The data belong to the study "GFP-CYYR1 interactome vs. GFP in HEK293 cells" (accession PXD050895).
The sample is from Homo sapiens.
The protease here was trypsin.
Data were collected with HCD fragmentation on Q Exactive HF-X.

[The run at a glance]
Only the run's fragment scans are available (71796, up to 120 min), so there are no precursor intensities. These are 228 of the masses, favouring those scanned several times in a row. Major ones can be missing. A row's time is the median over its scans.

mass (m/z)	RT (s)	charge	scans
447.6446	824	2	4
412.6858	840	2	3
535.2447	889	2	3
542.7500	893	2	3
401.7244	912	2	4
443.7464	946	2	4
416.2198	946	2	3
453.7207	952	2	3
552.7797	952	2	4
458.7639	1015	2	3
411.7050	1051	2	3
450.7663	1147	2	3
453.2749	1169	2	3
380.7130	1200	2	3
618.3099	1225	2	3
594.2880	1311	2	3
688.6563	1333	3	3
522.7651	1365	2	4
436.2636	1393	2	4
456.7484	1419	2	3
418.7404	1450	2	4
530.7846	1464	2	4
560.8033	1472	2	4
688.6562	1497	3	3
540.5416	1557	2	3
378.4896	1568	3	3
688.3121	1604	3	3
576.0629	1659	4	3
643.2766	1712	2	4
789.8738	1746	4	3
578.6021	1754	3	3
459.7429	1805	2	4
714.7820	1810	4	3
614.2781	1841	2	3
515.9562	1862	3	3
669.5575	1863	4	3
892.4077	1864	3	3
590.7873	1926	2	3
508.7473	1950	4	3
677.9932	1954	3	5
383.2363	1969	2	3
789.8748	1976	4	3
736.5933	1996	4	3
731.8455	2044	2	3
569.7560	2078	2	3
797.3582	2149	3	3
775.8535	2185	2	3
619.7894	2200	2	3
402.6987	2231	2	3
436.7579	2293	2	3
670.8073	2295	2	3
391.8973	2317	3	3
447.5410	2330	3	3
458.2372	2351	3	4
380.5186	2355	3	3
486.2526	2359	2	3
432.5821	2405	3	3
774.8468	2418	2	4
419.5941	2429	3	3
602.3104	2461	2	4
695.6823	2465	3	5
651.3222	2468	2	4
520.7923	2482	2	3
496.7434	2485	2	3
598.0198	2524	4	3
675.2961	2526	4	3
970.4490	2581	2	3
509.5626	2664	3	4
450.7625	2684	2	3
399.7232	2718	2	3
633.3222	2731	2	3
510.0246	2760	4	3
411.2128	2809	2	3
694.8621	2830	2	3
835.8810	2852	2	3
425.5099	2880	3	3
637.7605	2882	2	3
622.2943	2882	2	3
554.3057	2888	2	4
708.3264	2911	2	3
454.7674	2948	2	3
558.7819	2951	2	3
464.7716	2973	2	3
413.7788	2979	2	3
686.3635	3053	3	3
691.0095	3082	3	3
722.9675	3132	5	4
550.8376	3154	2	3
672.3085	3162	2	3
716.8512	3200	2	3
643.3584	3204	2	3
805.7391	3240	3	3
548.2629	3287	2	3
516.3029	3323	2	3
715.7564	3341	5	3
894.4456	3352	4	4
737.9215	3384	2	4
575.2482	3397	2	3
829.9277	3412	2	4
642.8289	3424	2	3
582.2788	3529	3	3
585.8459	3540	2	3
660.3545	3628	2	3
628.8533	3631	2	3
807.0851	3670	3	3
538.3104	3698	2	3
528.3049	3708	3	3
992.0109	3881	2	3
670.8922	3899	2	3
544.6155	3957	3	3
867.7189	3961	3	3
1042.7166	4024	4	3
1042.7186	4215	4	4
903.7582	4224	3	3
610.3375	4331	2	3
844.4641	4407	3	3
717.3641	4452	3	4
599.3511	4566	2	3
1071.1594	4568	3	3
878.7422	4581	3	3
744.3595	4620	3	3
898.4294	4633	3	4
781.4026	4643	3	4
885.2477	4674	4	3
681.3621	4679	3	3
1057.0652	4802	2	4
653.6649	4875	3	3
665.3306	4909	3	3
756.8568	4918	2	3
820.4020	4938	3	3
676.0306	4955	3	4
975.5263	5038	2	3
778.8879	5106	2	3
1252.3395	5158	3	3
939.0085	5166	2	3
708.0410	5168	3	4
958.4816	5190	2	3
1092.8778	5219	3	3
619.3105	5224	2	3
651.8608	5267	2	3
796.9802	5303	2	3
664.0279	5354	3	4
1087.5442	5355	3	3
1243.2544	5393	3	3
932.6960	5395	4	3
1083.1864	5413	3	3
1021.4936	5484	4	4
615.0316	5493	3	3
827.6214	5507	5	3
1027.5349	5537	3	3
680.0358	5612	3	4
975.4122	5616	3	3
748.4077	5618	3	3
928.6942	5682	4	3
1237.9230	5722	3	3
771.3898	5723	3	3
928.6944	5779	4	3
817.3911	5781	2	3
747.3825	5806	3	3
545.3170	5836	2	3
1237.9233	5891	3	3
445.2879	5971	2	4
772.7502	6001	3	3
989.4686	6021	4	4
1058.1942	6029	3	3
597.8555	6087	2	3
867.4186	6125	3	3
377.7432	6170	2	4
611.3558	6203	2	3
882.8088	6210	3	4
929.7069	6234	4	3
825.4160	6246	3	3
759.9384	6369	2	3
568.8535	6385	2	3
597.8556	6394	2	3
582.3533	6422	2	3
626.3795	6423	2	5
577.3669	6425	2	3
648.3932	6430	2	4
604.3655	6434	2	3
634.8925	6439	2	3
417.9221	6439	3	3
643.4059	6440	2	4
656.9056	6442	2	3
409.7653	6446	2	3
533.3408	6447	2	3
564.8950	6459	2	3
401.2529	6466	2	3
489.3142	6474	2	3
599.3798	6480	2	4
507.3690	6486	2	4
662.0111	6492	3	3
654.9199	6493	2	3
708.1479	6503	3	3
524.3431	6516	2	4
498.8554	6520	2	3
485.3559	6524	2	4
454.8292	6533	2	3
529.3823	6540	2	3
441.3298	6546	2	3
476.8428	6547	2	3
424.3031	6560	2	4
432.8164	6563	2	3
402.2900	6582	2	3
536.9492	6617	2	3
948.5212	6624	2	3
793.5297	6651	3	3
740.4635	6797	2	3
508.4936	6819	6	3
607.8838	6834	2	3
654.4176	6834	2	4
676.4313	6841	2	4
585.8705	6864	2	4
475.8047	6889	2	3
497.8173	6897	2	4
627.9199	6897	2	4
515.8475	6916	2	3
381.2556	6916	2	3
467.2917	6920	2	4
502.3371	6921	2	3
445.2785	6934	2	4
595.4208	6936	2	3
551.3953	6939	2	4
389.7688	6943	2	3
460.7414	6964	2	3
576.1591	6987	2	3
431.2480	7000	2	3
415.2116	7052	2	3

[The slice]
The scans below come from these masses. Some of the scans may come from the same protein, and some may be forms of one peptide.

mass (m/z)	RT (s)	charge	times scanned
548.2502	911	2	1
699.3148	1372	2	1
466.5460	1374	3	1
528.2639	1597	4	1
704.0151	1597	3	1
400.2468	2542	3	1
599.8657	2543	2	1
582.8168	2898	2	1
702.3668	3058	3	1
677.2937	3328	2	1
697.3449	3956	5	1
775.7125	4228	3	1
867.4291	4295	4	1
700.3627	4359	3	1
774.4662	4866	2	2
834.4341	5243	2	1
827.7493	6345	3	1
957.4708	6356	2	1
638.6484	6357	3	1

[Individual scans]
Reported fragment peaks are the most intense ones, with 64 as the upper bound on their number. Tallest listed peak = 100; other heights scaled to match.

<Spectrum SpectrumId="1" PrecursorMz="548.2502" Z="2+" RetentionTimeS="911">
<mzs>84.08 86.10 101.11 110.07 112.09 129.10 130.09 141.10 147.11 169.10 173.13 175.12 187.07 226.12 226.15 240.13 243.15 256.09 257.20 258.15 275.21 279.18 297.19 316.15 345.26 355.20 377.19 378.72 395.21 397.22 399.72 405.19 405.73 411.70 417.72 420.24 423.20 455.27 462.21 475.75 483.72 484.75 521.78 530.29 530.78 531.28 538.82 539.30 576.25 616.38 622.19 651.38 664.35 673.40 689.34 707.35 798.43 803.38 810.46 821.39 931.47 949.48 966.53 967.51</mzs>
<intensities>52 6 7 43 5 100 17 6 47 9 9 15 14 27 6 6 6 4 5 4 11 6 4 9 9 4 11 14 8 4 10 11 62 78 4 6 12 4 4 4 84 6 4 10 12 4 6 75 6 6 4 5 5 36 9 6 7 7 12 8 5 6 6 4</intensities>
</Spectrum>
Plausible peptides: no confident match

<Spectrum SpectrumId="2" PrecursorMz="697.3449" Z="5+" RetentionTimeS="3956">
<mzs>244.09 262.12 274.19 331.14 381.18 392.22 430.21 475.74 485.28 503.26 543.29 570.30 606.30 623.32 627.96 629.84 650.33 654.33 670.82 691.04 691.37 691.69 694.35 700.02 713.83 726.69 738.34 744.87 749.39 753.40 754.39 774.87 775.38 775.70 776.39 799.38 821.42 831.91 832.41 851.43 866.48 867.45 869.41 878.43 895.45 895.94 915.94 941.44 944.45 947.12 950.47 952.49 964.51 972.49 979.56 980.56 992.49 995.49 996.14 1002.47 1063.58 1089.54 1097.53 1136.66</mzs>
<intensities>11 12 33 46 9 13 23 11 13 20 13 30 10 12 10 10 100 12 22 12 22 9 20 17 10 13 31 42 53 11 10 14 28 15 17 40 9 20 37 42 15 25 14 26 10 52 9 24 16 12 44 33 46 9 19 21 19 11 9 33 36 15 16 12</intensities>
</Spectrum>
Plausible peptides:
1. KGEREEM[Oxidation]QDAHVILNDITEECRPPSSLITR: 60%
2. anything else: 40%
Interpreted peaks:
- 627.96: b16^3+
- 629.84: y11^2+
- 694.35: y12^2+
- 713.83: b12^2+
- 744.87: y13^2+
- 915.94: y16^2+
- 941.44: b16^2+
- 972.49: y17^2+

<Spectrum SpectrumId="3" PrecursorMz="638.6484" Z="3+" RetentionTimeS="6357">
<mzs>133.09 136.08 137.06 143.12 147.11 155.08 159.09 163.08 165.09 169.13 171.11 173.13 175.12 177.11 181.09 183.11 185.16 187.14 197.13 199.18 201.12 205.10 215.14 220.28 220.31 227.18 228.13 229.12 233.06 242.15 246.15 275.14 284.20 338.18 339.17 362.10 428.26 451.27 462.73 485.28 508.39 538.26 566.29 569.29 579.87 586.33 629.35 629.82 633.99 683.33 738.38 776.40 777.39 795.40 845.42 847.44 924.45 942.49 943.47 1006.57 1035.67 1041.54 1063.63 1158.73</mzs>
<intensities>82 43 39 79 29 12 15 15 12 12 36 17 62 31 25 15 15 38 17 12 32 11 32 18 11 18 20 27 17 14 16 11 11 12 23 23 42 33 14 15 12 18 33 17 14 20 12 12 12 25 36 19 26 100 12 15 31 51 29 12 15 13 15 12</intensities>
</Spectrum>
Plausible peptides:
1. GLLDLCEEVFGTADLYR: 99%
Interpreted peaks:
- 136.08: immonium Y
- 143.12: a2
- 171.11: b2
- 175.12: y1
- 275.14: y4-17^2+
- 284.20: b3
- 338.18: y2
- 362.10: CEE internal
- 451.27: y3
- 462.73: y8-18^2+
- 566.29: y4
- 738.38: y6
- 777.39: y7-18
- 795.40: y7
- 924.45: y8-18
- 1041.54: y9

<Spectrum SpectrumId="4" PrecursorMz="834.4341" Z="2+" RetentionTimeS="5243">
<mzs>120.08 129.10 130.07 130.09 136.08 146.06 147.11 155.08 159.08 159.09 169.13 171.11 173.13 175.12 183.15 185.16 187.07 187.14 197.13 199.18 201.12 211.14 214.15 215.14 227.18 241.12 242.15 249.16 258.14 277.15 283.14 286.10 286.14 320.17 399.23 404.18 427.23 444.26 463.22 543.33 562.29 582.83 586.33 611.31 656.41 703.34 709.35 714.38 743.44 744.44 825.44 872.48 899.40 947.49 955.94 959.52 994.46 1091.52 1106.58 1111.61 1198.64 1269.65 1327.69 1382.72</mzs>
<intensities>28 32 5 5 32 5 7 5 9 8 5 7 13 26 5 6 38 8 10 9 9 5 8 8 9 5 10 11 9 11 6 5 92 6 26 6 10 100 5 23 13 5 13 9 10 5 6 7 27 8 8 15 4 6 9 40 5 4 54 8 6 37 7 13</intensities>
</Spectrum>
Plausible peptides:
1. DAVLYFSESLVPTAR: 99%
Interpreted peaks:
- 120.08: immonium F
- 136.08: immonium Y
- 159.08: a2
- 169.13: VP-28 internal
- 171.11: AV internal
- 173.13: SL-28 internal
- 175.12: y1
- 187.07: b2
- 197.13: VP internal
- 201.12: SL internal
- 249.16: LY-28 internal
- 258.14: a3
- 277.15: LY internal
- 286.14: b3
- 399.23: b4
- 427.23: y4-17
- 444.26: y4
- 543.33: y5
- 656.41: y6
- 743.44: y7
- 825.44: precursor-18^2+
- 872.48: y8
- 959.52: y9
- 1106.58: y10
- 1269.65: y11
- 1382.72: y12

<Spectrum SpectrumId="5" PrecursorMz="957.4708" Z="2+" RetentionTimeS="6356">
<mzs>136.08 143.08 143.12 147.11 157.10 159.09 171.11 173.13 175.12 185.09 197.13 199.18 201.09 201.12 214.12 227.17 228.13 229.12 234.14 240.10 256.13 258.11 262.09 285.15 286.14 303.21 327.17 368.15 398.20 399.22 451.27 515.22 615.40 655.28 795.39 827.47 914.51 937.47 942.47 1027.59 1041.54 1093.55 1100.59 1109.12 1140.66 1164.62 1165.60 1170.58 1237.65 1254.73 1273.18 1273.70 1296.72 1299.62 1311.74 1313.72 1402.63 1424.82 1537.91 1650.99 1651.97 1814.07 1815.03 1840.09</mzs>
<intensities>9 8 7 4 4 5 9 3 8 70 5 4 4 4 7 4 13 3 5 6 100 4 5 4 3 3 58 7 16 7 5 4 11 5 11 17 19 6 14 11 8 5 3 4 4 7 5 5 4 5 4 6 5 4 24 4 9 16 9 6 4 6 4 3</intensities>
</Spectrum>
The same neutral mass as scan 3, in a different charge state and at about the same time. Shared peaks include scan 3's b2, y1, y3, y7 and y9.
Plausible peptides:
1. GLLDLCEEVFGTADLYR: 90%
Interpreted peaks:
- 136.08: immonium Y
- 143.12: a2
- 171.11: b2
- 175.12: y1
- 399.22: b4
- 451.27: y3
- 795.39: y7
- 942.47: y8
- 1041.54: y9
- 1170.58: y10
- 1299.62: y11
- 1402.63: y12

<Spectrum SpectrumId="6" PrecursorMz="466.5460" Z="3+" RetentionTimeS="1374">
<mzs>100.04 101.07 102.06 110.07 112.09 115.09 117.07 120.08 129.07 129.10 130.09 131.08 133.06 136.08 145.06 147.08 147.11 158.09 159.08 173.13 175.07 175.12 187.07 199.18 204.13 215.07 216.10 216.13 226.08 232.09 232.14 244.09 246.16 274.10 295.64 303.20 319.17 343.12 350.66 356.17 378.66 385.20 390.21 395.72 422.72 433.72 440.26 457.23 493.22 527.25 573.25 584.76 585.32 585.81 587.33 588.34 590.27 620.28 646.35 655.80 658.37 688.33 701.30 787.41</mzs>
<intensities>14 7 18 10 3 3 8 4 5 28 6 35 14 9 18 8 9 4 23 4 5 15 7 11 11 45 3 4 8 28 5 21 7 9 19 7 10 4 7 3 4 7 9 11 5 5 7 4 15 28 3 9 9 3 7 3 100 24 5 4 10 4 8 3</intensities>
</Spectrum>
Plausible peptides:
1. SAADARYEAACNR: 90%
Interpreted peaks:
- 102.06: immonium E
- 112.09: immonium R-17
- 131.08: a2
- 136.08: immonium Y
- 158.09: y1-17
- 159.08: b2
- 175.12: y1
- 527.25: y9^2+
- 584.76: y10^2+
- 620.28: y11^2+
- 655.80: y12^2+

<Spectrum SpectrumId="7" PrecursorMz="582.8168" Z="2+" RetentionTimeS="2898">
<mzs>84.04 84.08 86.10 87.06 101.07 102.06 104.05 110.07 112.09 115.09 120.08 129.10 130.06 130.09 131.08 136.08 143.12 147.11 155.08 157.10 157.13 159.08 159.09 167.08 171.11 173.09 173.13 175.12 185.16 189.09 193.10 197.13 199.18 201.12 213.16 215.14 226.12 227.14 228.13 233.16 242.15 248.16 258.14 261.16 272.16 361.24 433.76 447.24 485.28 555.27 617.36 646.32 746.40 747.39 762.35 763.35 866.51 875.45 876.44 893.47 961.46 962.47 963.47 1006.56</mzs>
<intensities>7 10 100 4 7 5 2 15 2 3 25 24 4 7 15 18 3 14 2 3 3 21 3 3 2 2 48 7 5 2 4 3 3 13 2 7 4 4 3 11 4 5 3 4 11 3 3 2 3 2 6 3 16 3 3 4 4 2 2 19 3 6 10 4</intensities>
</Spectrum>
Plausible peptides:
1. SALFEQQLTK: 99%
Interpreted peaks:
- 84.04: immonium E-18
- 84.08: immonium K-17
- 86.10: immonium L/I
- 101.07: immonium Q
- 102.06: immonium E
- 120.08: immonium F
- 129.10: y1-18
- 130.09: y1-17
- 131.08: a2
- 147.11: y1
- 159.08: b2
- 197.13: LT-18 internal
- 215.14: LT internal
- 233.16: LF-28 internal
- 242.15: QL internal
- 248.16: y2
- 261.16: LF internal
- 272.16: b3
- 361.24: y3
- 447.24: y7^2+
- 617.36: y5
- 746.40: y6
- 876.44: y7-17
- 893.47: y7
- 1006.56: y8

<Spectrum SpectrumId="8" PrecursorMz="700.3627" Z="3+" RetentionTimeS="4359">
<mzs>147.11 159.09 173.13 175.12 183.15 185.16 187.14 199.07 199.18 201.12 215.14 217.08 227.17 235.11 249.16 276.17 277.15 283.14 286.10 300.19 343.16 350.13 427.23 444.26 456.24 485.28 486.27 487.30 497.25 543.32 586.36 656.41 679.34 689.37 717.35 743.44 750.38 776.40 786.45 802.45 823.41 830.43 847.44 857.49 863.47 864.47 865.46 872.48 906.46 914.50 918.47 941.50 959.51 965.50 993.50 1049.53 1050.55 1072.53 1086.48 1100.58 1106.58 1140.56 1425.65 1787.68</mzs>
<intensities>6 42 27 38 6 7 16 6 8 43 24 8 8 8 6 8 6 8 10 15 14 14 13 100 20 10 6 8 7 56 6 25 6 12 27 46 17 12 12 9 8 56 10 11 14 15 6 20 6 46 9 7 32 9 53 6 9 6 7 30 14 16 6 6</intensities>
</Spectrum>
Compared with scan 4, this peptide measures about 431.21 Da heavier. Recurring here: that scan's y1, y4, y5, y6, y7, y8, y9 and y10. Moved by the same mass: scan 4's b3 to 717.35 (b7 here), b4 to 830.43 (b8 here).
Plausible peptides:
1. STSRDAVLYFSESLVPTAR: 99%
Interpreted peaks:
- 175.12: y1
- 235.11: FS internal
- 249.16: LY-28 internal
- 277.15: LY internal
- 427.23: y4-17
- 444.26: y4
- 497.25: b9^2+
- 543.32: y5
- 656.41: y6
- 717.35: b7
- 743.44: y7
- 830.43: b8
- 872.48: y8
- 941.50: y9-18
- 959.51: y9
- 965.50: a9
- 993.50: b9
- 1106.58: y10
- 1140.56: b10
Apparently also in the isolation window: SLVWGAEAVQALR/2 at m/z 700.39, with b2 201.12, b3 300.19, b4 486.27, y4 487.30, y7 786.45, y8 857.49, y9 914.50, y10 1100.58

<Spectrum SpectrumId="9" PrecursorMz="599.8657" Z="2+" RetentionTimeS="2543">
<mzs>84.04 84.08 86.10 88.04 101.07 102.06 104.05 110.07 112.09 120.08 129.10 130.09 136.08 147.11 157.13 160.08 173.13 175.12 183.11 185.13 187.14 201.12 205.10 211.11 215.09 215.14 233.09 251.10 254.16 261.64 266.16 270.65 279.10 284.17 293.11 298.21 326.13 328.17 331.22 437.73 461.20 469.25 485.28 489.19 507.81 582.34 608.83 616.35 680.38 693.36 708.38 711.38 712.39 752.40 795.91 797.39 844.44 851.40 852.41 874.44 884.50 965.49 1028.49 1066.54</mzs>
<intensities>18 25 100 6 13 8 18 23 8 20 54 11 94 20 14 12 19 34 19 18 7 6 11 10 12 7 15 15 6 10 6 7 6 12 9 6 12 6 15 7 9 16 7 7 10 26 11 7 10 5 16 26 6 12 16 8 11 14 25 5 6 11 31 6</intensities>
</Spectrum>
Plausible peptides:
1. AIITALGVERR: 99%
Interpreted peaks:
- 84.04: immonium E-18
- 86.10: immonium L/I
- 102.06: immonium E
- 112.09: immonium R-17
- 157.13: a2
- 175.12: y1
- 185.13: b2
- 298.21: b3
- 331.22: y2
- 507.81: y9^2+
- 616.35: y5
- 884.50: y8-17

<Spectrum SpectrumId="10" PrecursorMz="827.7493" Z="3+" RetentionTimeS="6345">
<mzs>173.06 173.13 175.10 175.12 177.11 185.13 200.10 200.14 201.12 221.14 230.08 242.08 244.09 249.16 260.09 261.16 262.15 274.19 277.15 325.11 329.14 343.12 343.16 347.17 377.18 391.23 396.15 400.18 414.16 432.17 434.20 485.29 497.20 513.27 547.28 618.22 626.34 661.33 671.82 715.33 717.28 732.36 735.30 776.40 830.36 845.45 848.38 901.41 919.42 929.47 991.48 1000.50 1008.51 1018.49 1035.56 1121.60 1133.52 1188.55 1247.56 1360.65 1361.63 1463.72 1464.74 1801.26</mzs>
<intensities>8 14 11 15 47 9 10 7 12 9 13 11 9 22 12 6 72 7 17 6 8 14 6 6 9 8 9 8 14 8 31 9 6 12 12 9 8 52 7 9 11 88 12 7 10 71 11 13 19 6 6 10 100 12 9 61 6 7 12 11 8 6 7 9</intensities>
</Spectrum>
Plausible peptides:
1. DGSTATCVLAVDNILYIANLGDSR: 99%
Interpreted peaks:
- 173.06: b2
- 175.12: y1
- 185.13: LA internal
- 230.08: DN internal
- 242.08: b3-18
- 249.16: LY-28 internal
- 260.09: b3
- 262.15: y2
- 277.15: LY internal
- 329.14: VDN internal
- 343.12: b4-18
- 343.16: DNI internal
- 377.18: y3
- 400.18: AVDN internal
- 414.16: b5-18
- 432.17: b5
- 434.20: y4
- 547.28: y5
- 618.22: b7-18
- 661.33: y6
- 715.33: y7-17
- 732.36: y7
- 735.30: b8
- 845.45: y8
- 848.38: b9
- 901.41: b10-18
- 919.42: b10
- 991.48: y9-17
- 1008.51: y9
- 1018.49: b11
- 1121.60: y10
- 1133.52: b12
- 1247.56: b13
- 1360.65: b14

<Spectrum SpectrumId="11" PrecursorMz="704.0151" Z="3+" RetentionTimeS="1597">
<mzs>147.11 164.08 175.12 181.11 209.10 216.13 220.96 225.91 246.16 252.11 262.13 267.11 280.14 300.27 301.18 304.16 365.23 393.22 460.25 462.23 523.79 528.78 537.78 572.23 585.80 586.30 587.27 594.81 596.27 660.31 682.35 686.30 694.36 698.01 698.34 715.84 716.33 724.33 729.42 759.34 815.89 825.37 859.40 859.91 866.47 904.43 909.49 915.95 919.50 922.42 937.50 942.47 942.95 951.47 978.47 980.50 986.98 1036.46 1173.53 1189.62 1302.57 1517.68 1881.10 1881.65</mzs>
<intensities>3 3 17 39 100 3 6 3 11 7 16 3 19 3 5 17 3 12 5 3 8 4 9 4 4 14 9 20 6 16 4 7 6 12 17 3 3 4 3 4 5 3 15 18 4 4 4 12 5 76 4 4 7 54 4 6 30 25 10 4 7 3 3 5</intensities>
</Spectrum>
Plausible peptides:
1. HAALSLSKEHNPTQYEER: 99%
Interpreted peaks:
- 175.12: y1
- 181.11: a2
- 209.10: b2
- 216.13: SK internal
- 252.11: HN internal
- 262.13: b3-18
- 267.11: EH internal
- 280.14: b3
- 304.16: y2
- 365.23: a4
- 393.22: b4
- 460.25: b9-18^2+
- 528.78: b10-18^2+
- 537.78: b10^2+
- 585.80: b11-18^2+
- 586.30: b11-17^2+
- 587.27: y9^2+
- 594.81: b11^2+
- 596.27: y4
- 698.01: precursor-18^3+
- 698.34: precursor-17^3+
- 715.84: y11^2+
- 724.33: y5
- 759.34: y12^2+
- 815.89: y13^2+
- 825.37: y6
- 859.40: y14^2+
- 859.91: y14^2+ M+1
- 915.95: y15^2+
- 919.50: b9-18
- 922.42: y7
- 937.50: b9
- 942.47: y16-18^2+
- 942.95: y16-17^2+
- 951.47: y16^2+
- 978.47: y17-17^2+
- 986.98: y17^2+
- 1036.46: y8
- 1173.53: y9
- 1302.57: y10
- 1517.68: y12

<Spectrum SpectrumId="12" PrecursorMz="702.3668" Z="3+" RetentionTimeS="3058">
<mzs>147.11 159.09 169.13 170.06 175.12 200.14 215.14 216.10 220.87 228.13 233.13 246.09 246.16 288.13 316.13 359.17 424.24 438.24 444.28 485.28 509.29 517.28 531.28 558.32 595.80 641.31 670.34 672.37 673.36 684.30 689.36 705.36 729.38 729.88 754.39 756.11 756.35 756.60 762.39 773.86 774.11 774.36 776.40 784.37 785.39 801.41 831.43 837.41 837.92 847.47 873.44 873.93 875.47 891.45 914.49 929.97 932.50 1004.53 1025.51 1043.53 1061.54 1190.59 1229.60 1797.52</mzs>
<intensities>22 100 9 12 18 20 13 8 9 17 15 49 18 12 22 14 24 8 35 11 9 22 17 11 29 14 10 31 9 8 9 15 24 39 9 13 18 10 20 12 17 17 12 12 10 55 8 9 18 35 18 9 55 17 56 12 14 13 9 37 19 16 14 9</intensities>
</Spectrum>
Plausible peptides:
1. RKGFSEGLWEIENNPTVK as its M+1 isotope: 90%
Interpreted peaks:
- 147.11: y1
- 159.09: immonium W
- 288.13: WE-28 internal
- 316.13: WE internal
- 438.24: b8^2+
- 444.28: y4
- 531.28: b9^2+
- 558.32: y5
- 595.80: b10^2+
- 672.37: y6
- 705.36: b6
- 762.39: b7
- 784.37: y7-17
- 801.41: y7
- 847.47: a8
- 875.47: b8
- 914.49: y8
- 929.97: b16^2+
- 1025.51: y9-18
- 1043.53: y9
- 1061.54: b9
- 1190.59: b10
- 1229.60: y10
Apparently also in the isolation window: MNLASEPQEVLHIGSAHNR/3 at m/z 701.68, with y1 175.12, b2 246.09, b3 359.17, y6 641.31, y7 754.39, y8 891.45

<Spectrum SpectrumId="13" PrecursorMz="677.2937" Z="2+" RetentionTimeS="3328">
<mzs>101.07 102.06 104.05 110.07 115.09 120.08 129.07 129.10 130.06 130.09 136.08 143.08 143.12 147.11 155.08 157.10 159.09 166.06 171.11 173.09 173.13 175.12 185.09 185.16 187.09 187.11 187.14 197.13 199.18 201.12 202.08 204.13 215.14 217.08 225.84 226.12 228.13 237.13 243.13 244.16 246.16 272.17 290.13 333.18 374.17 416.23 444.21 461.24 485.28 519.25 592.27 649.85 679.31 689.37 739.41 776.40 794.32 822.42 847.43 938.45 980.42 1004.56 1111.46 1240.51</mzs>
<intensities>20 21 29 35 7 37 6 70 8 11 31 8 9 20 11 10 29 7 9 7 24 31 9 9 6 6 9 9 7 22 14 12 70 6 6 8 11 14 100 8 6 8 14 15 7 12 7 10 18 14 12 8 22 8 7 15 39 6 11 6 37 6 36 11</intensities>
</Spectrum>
Plausible peptides:
1. IEMWDSMQEGK: 99%
Interpreted peaks:
- 101.07: immonium Q
- 102.06: immonium E
- 104.05: immonium M
- 129.10: y1-18
- 130.09: y1-17
- 147.11: y1
- 159.09: immonium W
- 187.11: y2-17
- 204.13: y2
- 215.14: a2
- 243.13: b2
- 333.18: y3
- 374.17: b3
- 444.21: y4-17
- 461.24: y4
- 592.27: y5
- 679.31: y6
- 794.32: y7
- 980.42: y8
- 1111.46: y9
- 1240.51: y10

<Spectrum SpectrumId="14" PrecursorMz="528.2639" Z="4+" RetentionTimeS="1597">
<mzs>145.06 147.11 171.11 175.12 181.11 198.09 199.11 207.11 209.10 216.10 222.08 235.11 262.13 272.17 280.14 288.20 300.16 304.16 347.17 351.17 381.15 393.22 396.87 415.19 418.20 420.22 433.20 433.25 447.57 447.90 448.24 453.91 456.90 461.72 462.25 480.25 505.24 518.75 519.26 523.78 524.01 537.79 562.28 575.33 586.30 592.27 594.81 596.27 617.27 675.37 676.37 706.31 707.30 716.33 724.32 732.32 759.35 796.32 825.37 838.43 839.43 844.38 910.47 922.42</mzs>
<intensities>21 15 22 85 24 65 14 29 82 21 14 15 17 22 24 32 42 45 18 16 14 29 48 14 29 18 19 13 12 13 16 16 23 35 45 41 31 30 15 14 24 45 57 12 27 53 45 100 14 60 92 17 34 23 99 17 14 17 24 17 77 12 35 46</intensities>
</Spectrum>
The same neutral mass as scan 11, at another charge and at about the same time. Shared peaks include scan 11's b11^2+, y1, y2, y4, y5, y6, y7 and y12^2+.
Plausible peptides:
1. HAALSLSKEHNPTQYEER: 99%
Interpreted peaks:
- 171.11: PT-28 internal
- 175.12: y1
- 181.11: a2
- 199.11: PT internal
- 209.10: b2
- 262.13: b3-18
- 280.14: b3
- 304.16: y2
- 381.15: EHN internal
- 393.22: b4
- 396.87: b11^3+
- 415.19: y3-18
- 433.20: y3
- 461.72: y7^2+
- 462.25: b5-18
- 480.25: b5
- 524.01: precursor-17^4+
- 537.79: b10^2+
- 575.33: b6-18
- 586.30: b11-17^2+
- 594.81: b11^2+
- 596.27: y4
- 706.31: y5-18
- 707.30: y5-17
- 724.32: y5
- 759.35: y12^2+
- 825.37: y6
- 839.43: b15^2+
- 922.42: y7
Apparently also in the isolation window: GSAYLEAGGTK/2 at m/z 527.26, with b2 145.06, y1 147.11, b3 216.10, y6 562.28, y7 675.37, y8 838.43

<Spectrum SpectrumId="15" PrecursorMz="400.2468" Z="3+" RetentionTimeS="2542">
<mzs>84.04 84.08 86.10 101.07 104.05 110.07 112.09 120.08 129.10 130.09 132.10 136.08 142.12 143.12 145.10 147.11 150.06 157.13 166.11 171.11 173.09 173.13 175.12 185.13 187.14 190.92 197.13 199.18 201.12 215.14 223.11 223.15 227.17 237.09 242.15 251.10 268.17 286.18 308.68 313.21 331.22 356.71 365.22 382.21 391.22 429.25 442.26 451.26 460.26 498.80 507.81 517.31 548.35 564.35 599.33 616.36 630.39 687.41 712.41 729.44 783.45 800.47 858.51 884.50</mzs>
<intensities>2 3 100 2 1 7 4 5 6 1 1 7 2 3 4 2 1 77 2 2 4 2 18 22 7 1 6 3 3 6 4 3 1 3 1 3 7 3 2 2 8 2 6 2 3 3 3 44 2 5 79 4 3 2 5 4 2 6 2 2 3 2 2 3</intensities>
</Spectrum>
Same neutral mass as scan 9, at another charge and at about the same time. Shared peaks include scan 9's b2, y1, y2 and y9^2+.
Plausible peptides:
1. AIITALGVERR: 99%
Interpreted peaks:
- 84.04: immonium E-18
- 86.10: immonium L/I
- 112.09: immonium R-17
- 143.12: LG-28 internal
- 145.10: TA-28 internal
- 157.13: a2
- 166.11: y2^2+
- 171.11: LG internal
- 173.09: TA internal
- 175.12: y1
- 185.13: b2
- 187.14: IT-28 internal
- 197.13: IT-18 internal
- 199.18: II-28 internal
- 215.14: IT internal
- 227.17: II internal
- 242.15: ALG internal
- 268.17: ITA-18 internal
- 286.18: ITA internal
- 308.68: y5^2+
- 313.21: y2-18
- 331.22: y2
- 356.71: y6-17^2+
- 365.22: y6^2+
- 451.26: y8^2+
- 460.26: y3
- 498.80: y9-18^2+
- 507.81: y9^2+
- 564.35: y10^2+
- 599.33: y5-17
- 712.41: y6-17
- 729.44: y6
- 783.45: y7-17
- 800.47: y7
- 884.50: y8-17

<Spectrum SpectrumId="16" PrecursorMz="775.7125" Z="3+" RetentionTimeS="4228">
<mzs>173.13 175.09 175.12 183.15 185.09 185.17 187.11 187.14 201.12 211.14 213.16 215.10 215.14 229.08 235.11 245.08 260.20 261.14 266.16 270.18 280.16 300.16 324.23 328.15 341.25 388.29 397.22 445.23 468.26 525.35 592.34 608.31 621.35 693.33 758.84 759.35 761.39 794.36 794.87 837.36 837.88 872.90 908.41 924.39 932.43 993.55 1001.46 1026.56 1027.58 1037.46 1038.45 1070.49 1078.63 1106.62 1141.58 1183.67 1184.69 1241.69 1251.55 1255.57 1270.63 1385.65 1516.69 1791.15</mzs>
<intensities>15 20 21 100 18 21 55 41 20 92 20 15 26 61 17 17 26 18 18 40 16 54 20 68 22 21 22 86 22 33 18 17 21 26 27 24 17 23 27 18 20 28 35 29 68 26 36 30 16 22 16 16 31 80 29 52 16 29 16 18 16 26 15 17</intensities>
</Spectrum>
Plausible peptides:
1. IPIWAAANYANAHPWQQMDK: 90%
Interpreted peaks:
- 183.15: a2
- 211.14: b2
- 324.23: b3
- 397.22: PIW internal
- 468.26: PIWA internal
- 872.90: y15^2+
- 908.41: y16^2+
- 932.43: y7
- 1001.46: y17^2+

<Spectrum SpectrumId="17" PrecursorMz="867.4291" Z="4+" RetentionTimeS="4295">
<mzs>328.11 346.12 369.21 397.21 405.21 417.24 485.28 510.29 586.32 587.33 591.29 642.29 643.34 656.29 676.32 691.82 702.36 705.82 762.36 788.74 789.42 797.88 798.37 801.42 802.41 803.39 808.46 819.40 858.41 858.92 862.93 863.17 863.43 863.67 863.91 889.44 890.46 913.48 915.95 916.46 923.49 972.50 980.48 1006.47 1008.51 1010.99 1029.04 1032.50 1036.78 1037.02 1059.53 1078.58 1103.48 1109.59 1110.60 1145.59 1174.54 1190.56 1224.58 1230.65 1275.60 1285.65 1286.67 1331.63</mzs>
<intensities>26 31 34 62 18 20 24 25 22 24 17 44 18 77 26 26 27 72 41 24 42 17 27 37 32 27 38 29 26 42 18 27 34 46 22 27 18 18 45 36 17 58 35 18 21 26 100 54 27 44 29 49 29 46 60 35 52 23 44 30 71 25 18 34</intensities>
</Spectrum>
Plausible peptides:
1. KGEREEMQDAHVILNDITEECRPPSSLITR: 60%
2. anything else: 40%
Interpreted peaks:
- 656.29: b11^2+
- 705.82: b12^2+
- 762.36: b13^2+
- 788.74: y21^3+
- 801.42: y14^2+
- 858.92: y15^2+
- 862.93: precursor-18^4+
- 863.17: precursor-17^4+
- 915.95: y16^2+
- 972.50: y17^2+
- 1029.04: y18^2+
- 1078.58: y19^2+
- 1103.48: b9

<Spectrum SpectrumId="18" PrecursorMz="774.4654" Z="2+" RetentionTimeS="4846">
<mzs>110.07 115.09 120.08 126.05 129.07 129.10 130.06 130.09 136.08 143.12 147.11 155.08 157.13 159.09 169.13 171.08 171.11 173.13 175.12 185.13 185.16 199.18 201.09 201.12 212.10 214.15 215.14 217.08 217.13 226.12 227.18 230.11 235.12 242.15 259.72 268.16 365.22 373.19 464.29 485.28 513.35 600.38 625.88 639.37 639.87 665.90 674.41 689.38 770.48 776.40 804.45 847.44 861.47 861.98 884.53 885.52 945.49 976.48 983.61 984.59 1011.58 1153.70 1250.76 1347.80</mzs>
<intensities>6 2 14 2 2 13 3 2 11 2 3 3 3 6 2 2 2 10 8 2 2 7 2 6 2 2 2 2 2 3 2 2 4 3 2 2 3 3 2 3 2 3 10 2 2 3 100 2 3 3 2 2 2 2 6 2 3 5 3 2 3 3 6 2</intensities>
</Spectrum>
Plausible peptides:
1. SIPPGLVNGLALQLR: 99%
Interpreted peaks:
- 143.12: GL-28 internal
- 155.08: PG internal
- 157.13: LA-28 internal
- 171.11: GL internal
- 173.13: a2
- 175.12: y1
- 185.13: LA internal
- 201.12: b2
- 214.15: LQ-28 internal
- 242.15: LQ internal
- 268.16: PGL internal
- 365.22: IPPG internal
- 464.29: PPGLV internal
- 600.38: y5
- 625.88: y12^2+
- 665.90: y13-17^2+
- 674.41: y13^2+
- 770.48: y7
- 884.53: y8
- 983.61: y9
- 1153.70: y11
- 1250.76: y12
- 1347.80: y13

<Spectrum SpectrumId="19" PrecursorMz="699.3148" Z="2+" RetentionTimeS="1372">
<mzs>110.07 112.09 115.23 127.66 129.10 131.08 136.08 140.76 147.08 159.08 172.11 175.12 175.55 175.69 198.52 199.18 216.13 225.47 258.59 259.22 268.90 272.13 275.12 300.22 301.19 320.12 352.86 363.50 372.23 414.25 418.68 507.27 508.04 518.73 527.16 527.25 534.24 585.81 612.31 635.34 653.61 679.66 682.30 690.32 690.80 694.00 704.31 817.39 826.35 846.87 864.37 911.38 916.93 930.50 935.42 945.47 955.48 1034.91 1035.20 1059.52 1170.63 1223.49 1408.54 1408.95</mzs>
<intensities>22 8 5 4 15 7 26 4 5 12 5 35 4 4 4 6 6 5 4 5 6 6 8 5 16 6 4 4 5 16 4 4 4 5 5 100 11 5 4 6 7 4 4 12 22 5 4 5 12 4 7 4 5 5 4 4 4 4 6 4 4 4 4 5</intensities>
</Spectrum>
Same neutral mass as scan 6, at another charge and at about the same time. Shared peaks include scan 6's b2, y1 and y9^2+.
Plausible peptides:
1. SAADARYEAACNR: 99%
Interpreted peaks:
- 112.09: immonium R-17
- 131.08: a2
- 136.08: immonium Y
- 159.08: b2
- 175.12: y1
- 272.13: y2-17
- 518.73: y9-17^2+
- 527.25: y9^2+
- 534.24: y5
- 690.32: precursor-18^2+
- 690.80: precursor-17^2+
- 826.35: y7
- 864.37: b8
- 935.42: b9
- 1223.49: b12

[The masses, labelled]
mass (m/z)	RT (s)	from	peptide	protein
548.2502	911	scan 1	unknown	-
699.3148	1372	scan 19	SAADARYEAACNR	ILKAP
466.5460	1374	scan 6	SAADARYEAACNR	ILKAP
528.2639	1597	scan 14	HAALSLSKEHNPTQYEER	ILKAP
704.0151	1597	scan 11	HAALSLSKEHNPTQYEER	ILKAP
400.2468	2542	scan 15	AIITALGVERR	GCN1
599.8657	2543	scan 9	AIITALGVERR	GCN1
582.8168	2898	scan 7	SALFEQQLTK	RTL10
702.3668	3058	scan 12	RKGFSEGLWEIENNPTVK as its M+1 isotope	HDGF
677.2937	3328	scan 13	IEMWDSMQEGK	SELENOS
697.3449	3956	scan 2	KGEREEM[Oxidation]QDAHVILNDITEECRPPSSLITR (uncertain)	ILKAP, if the peptide is right
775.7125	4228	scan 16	IPIWAAANYANAHPWQQMDK	RTL10
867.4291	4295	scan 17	KGEREEMQDAHVILNDITEECRPPSSLITR (uncertain)	ILKAP, if the peptide is right
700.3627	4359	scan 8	STSRDAVLYFSESLVPTAR	GCN1
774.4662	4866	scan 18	SIPPGLVNGLALQLR	BID
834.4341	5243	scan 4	DAVLYFSESLVPTAR	GCN1
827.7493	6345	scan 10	DGSTATCVLAVDNILYIANLGDSR	ILKAP
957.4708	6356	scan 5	GLLDLCEEVFGTADLYR	DNAJC9
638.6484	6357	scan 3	GLLDLCEEVFGTADLYR	DNAJC9

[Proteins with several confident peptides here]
- Scans 4, 8, 9 and 15: 3 peptides of Stalled ribosome sensor GCN1 (GCN1, Q92616). These scans cover residues 1872-1882 and 1993-2011 of its 2671 residues.
- Scans 6, 10, 11, 14 and 19: 3 peptides of Integrin-linked kinase-associated serine/threonine phosphatase 2C (ILKAP, Q9H0C8). These scans cover residues 215-238, 251-268 and 357-369 of its 392 residues. Scans 2 and 17 may belong here too.
- Scans 7 and 16: 2 peptides of Protein Bop (RTL10, Q7L3V2). These scans cover residues 13-32 and 252-261 of its 364 residues.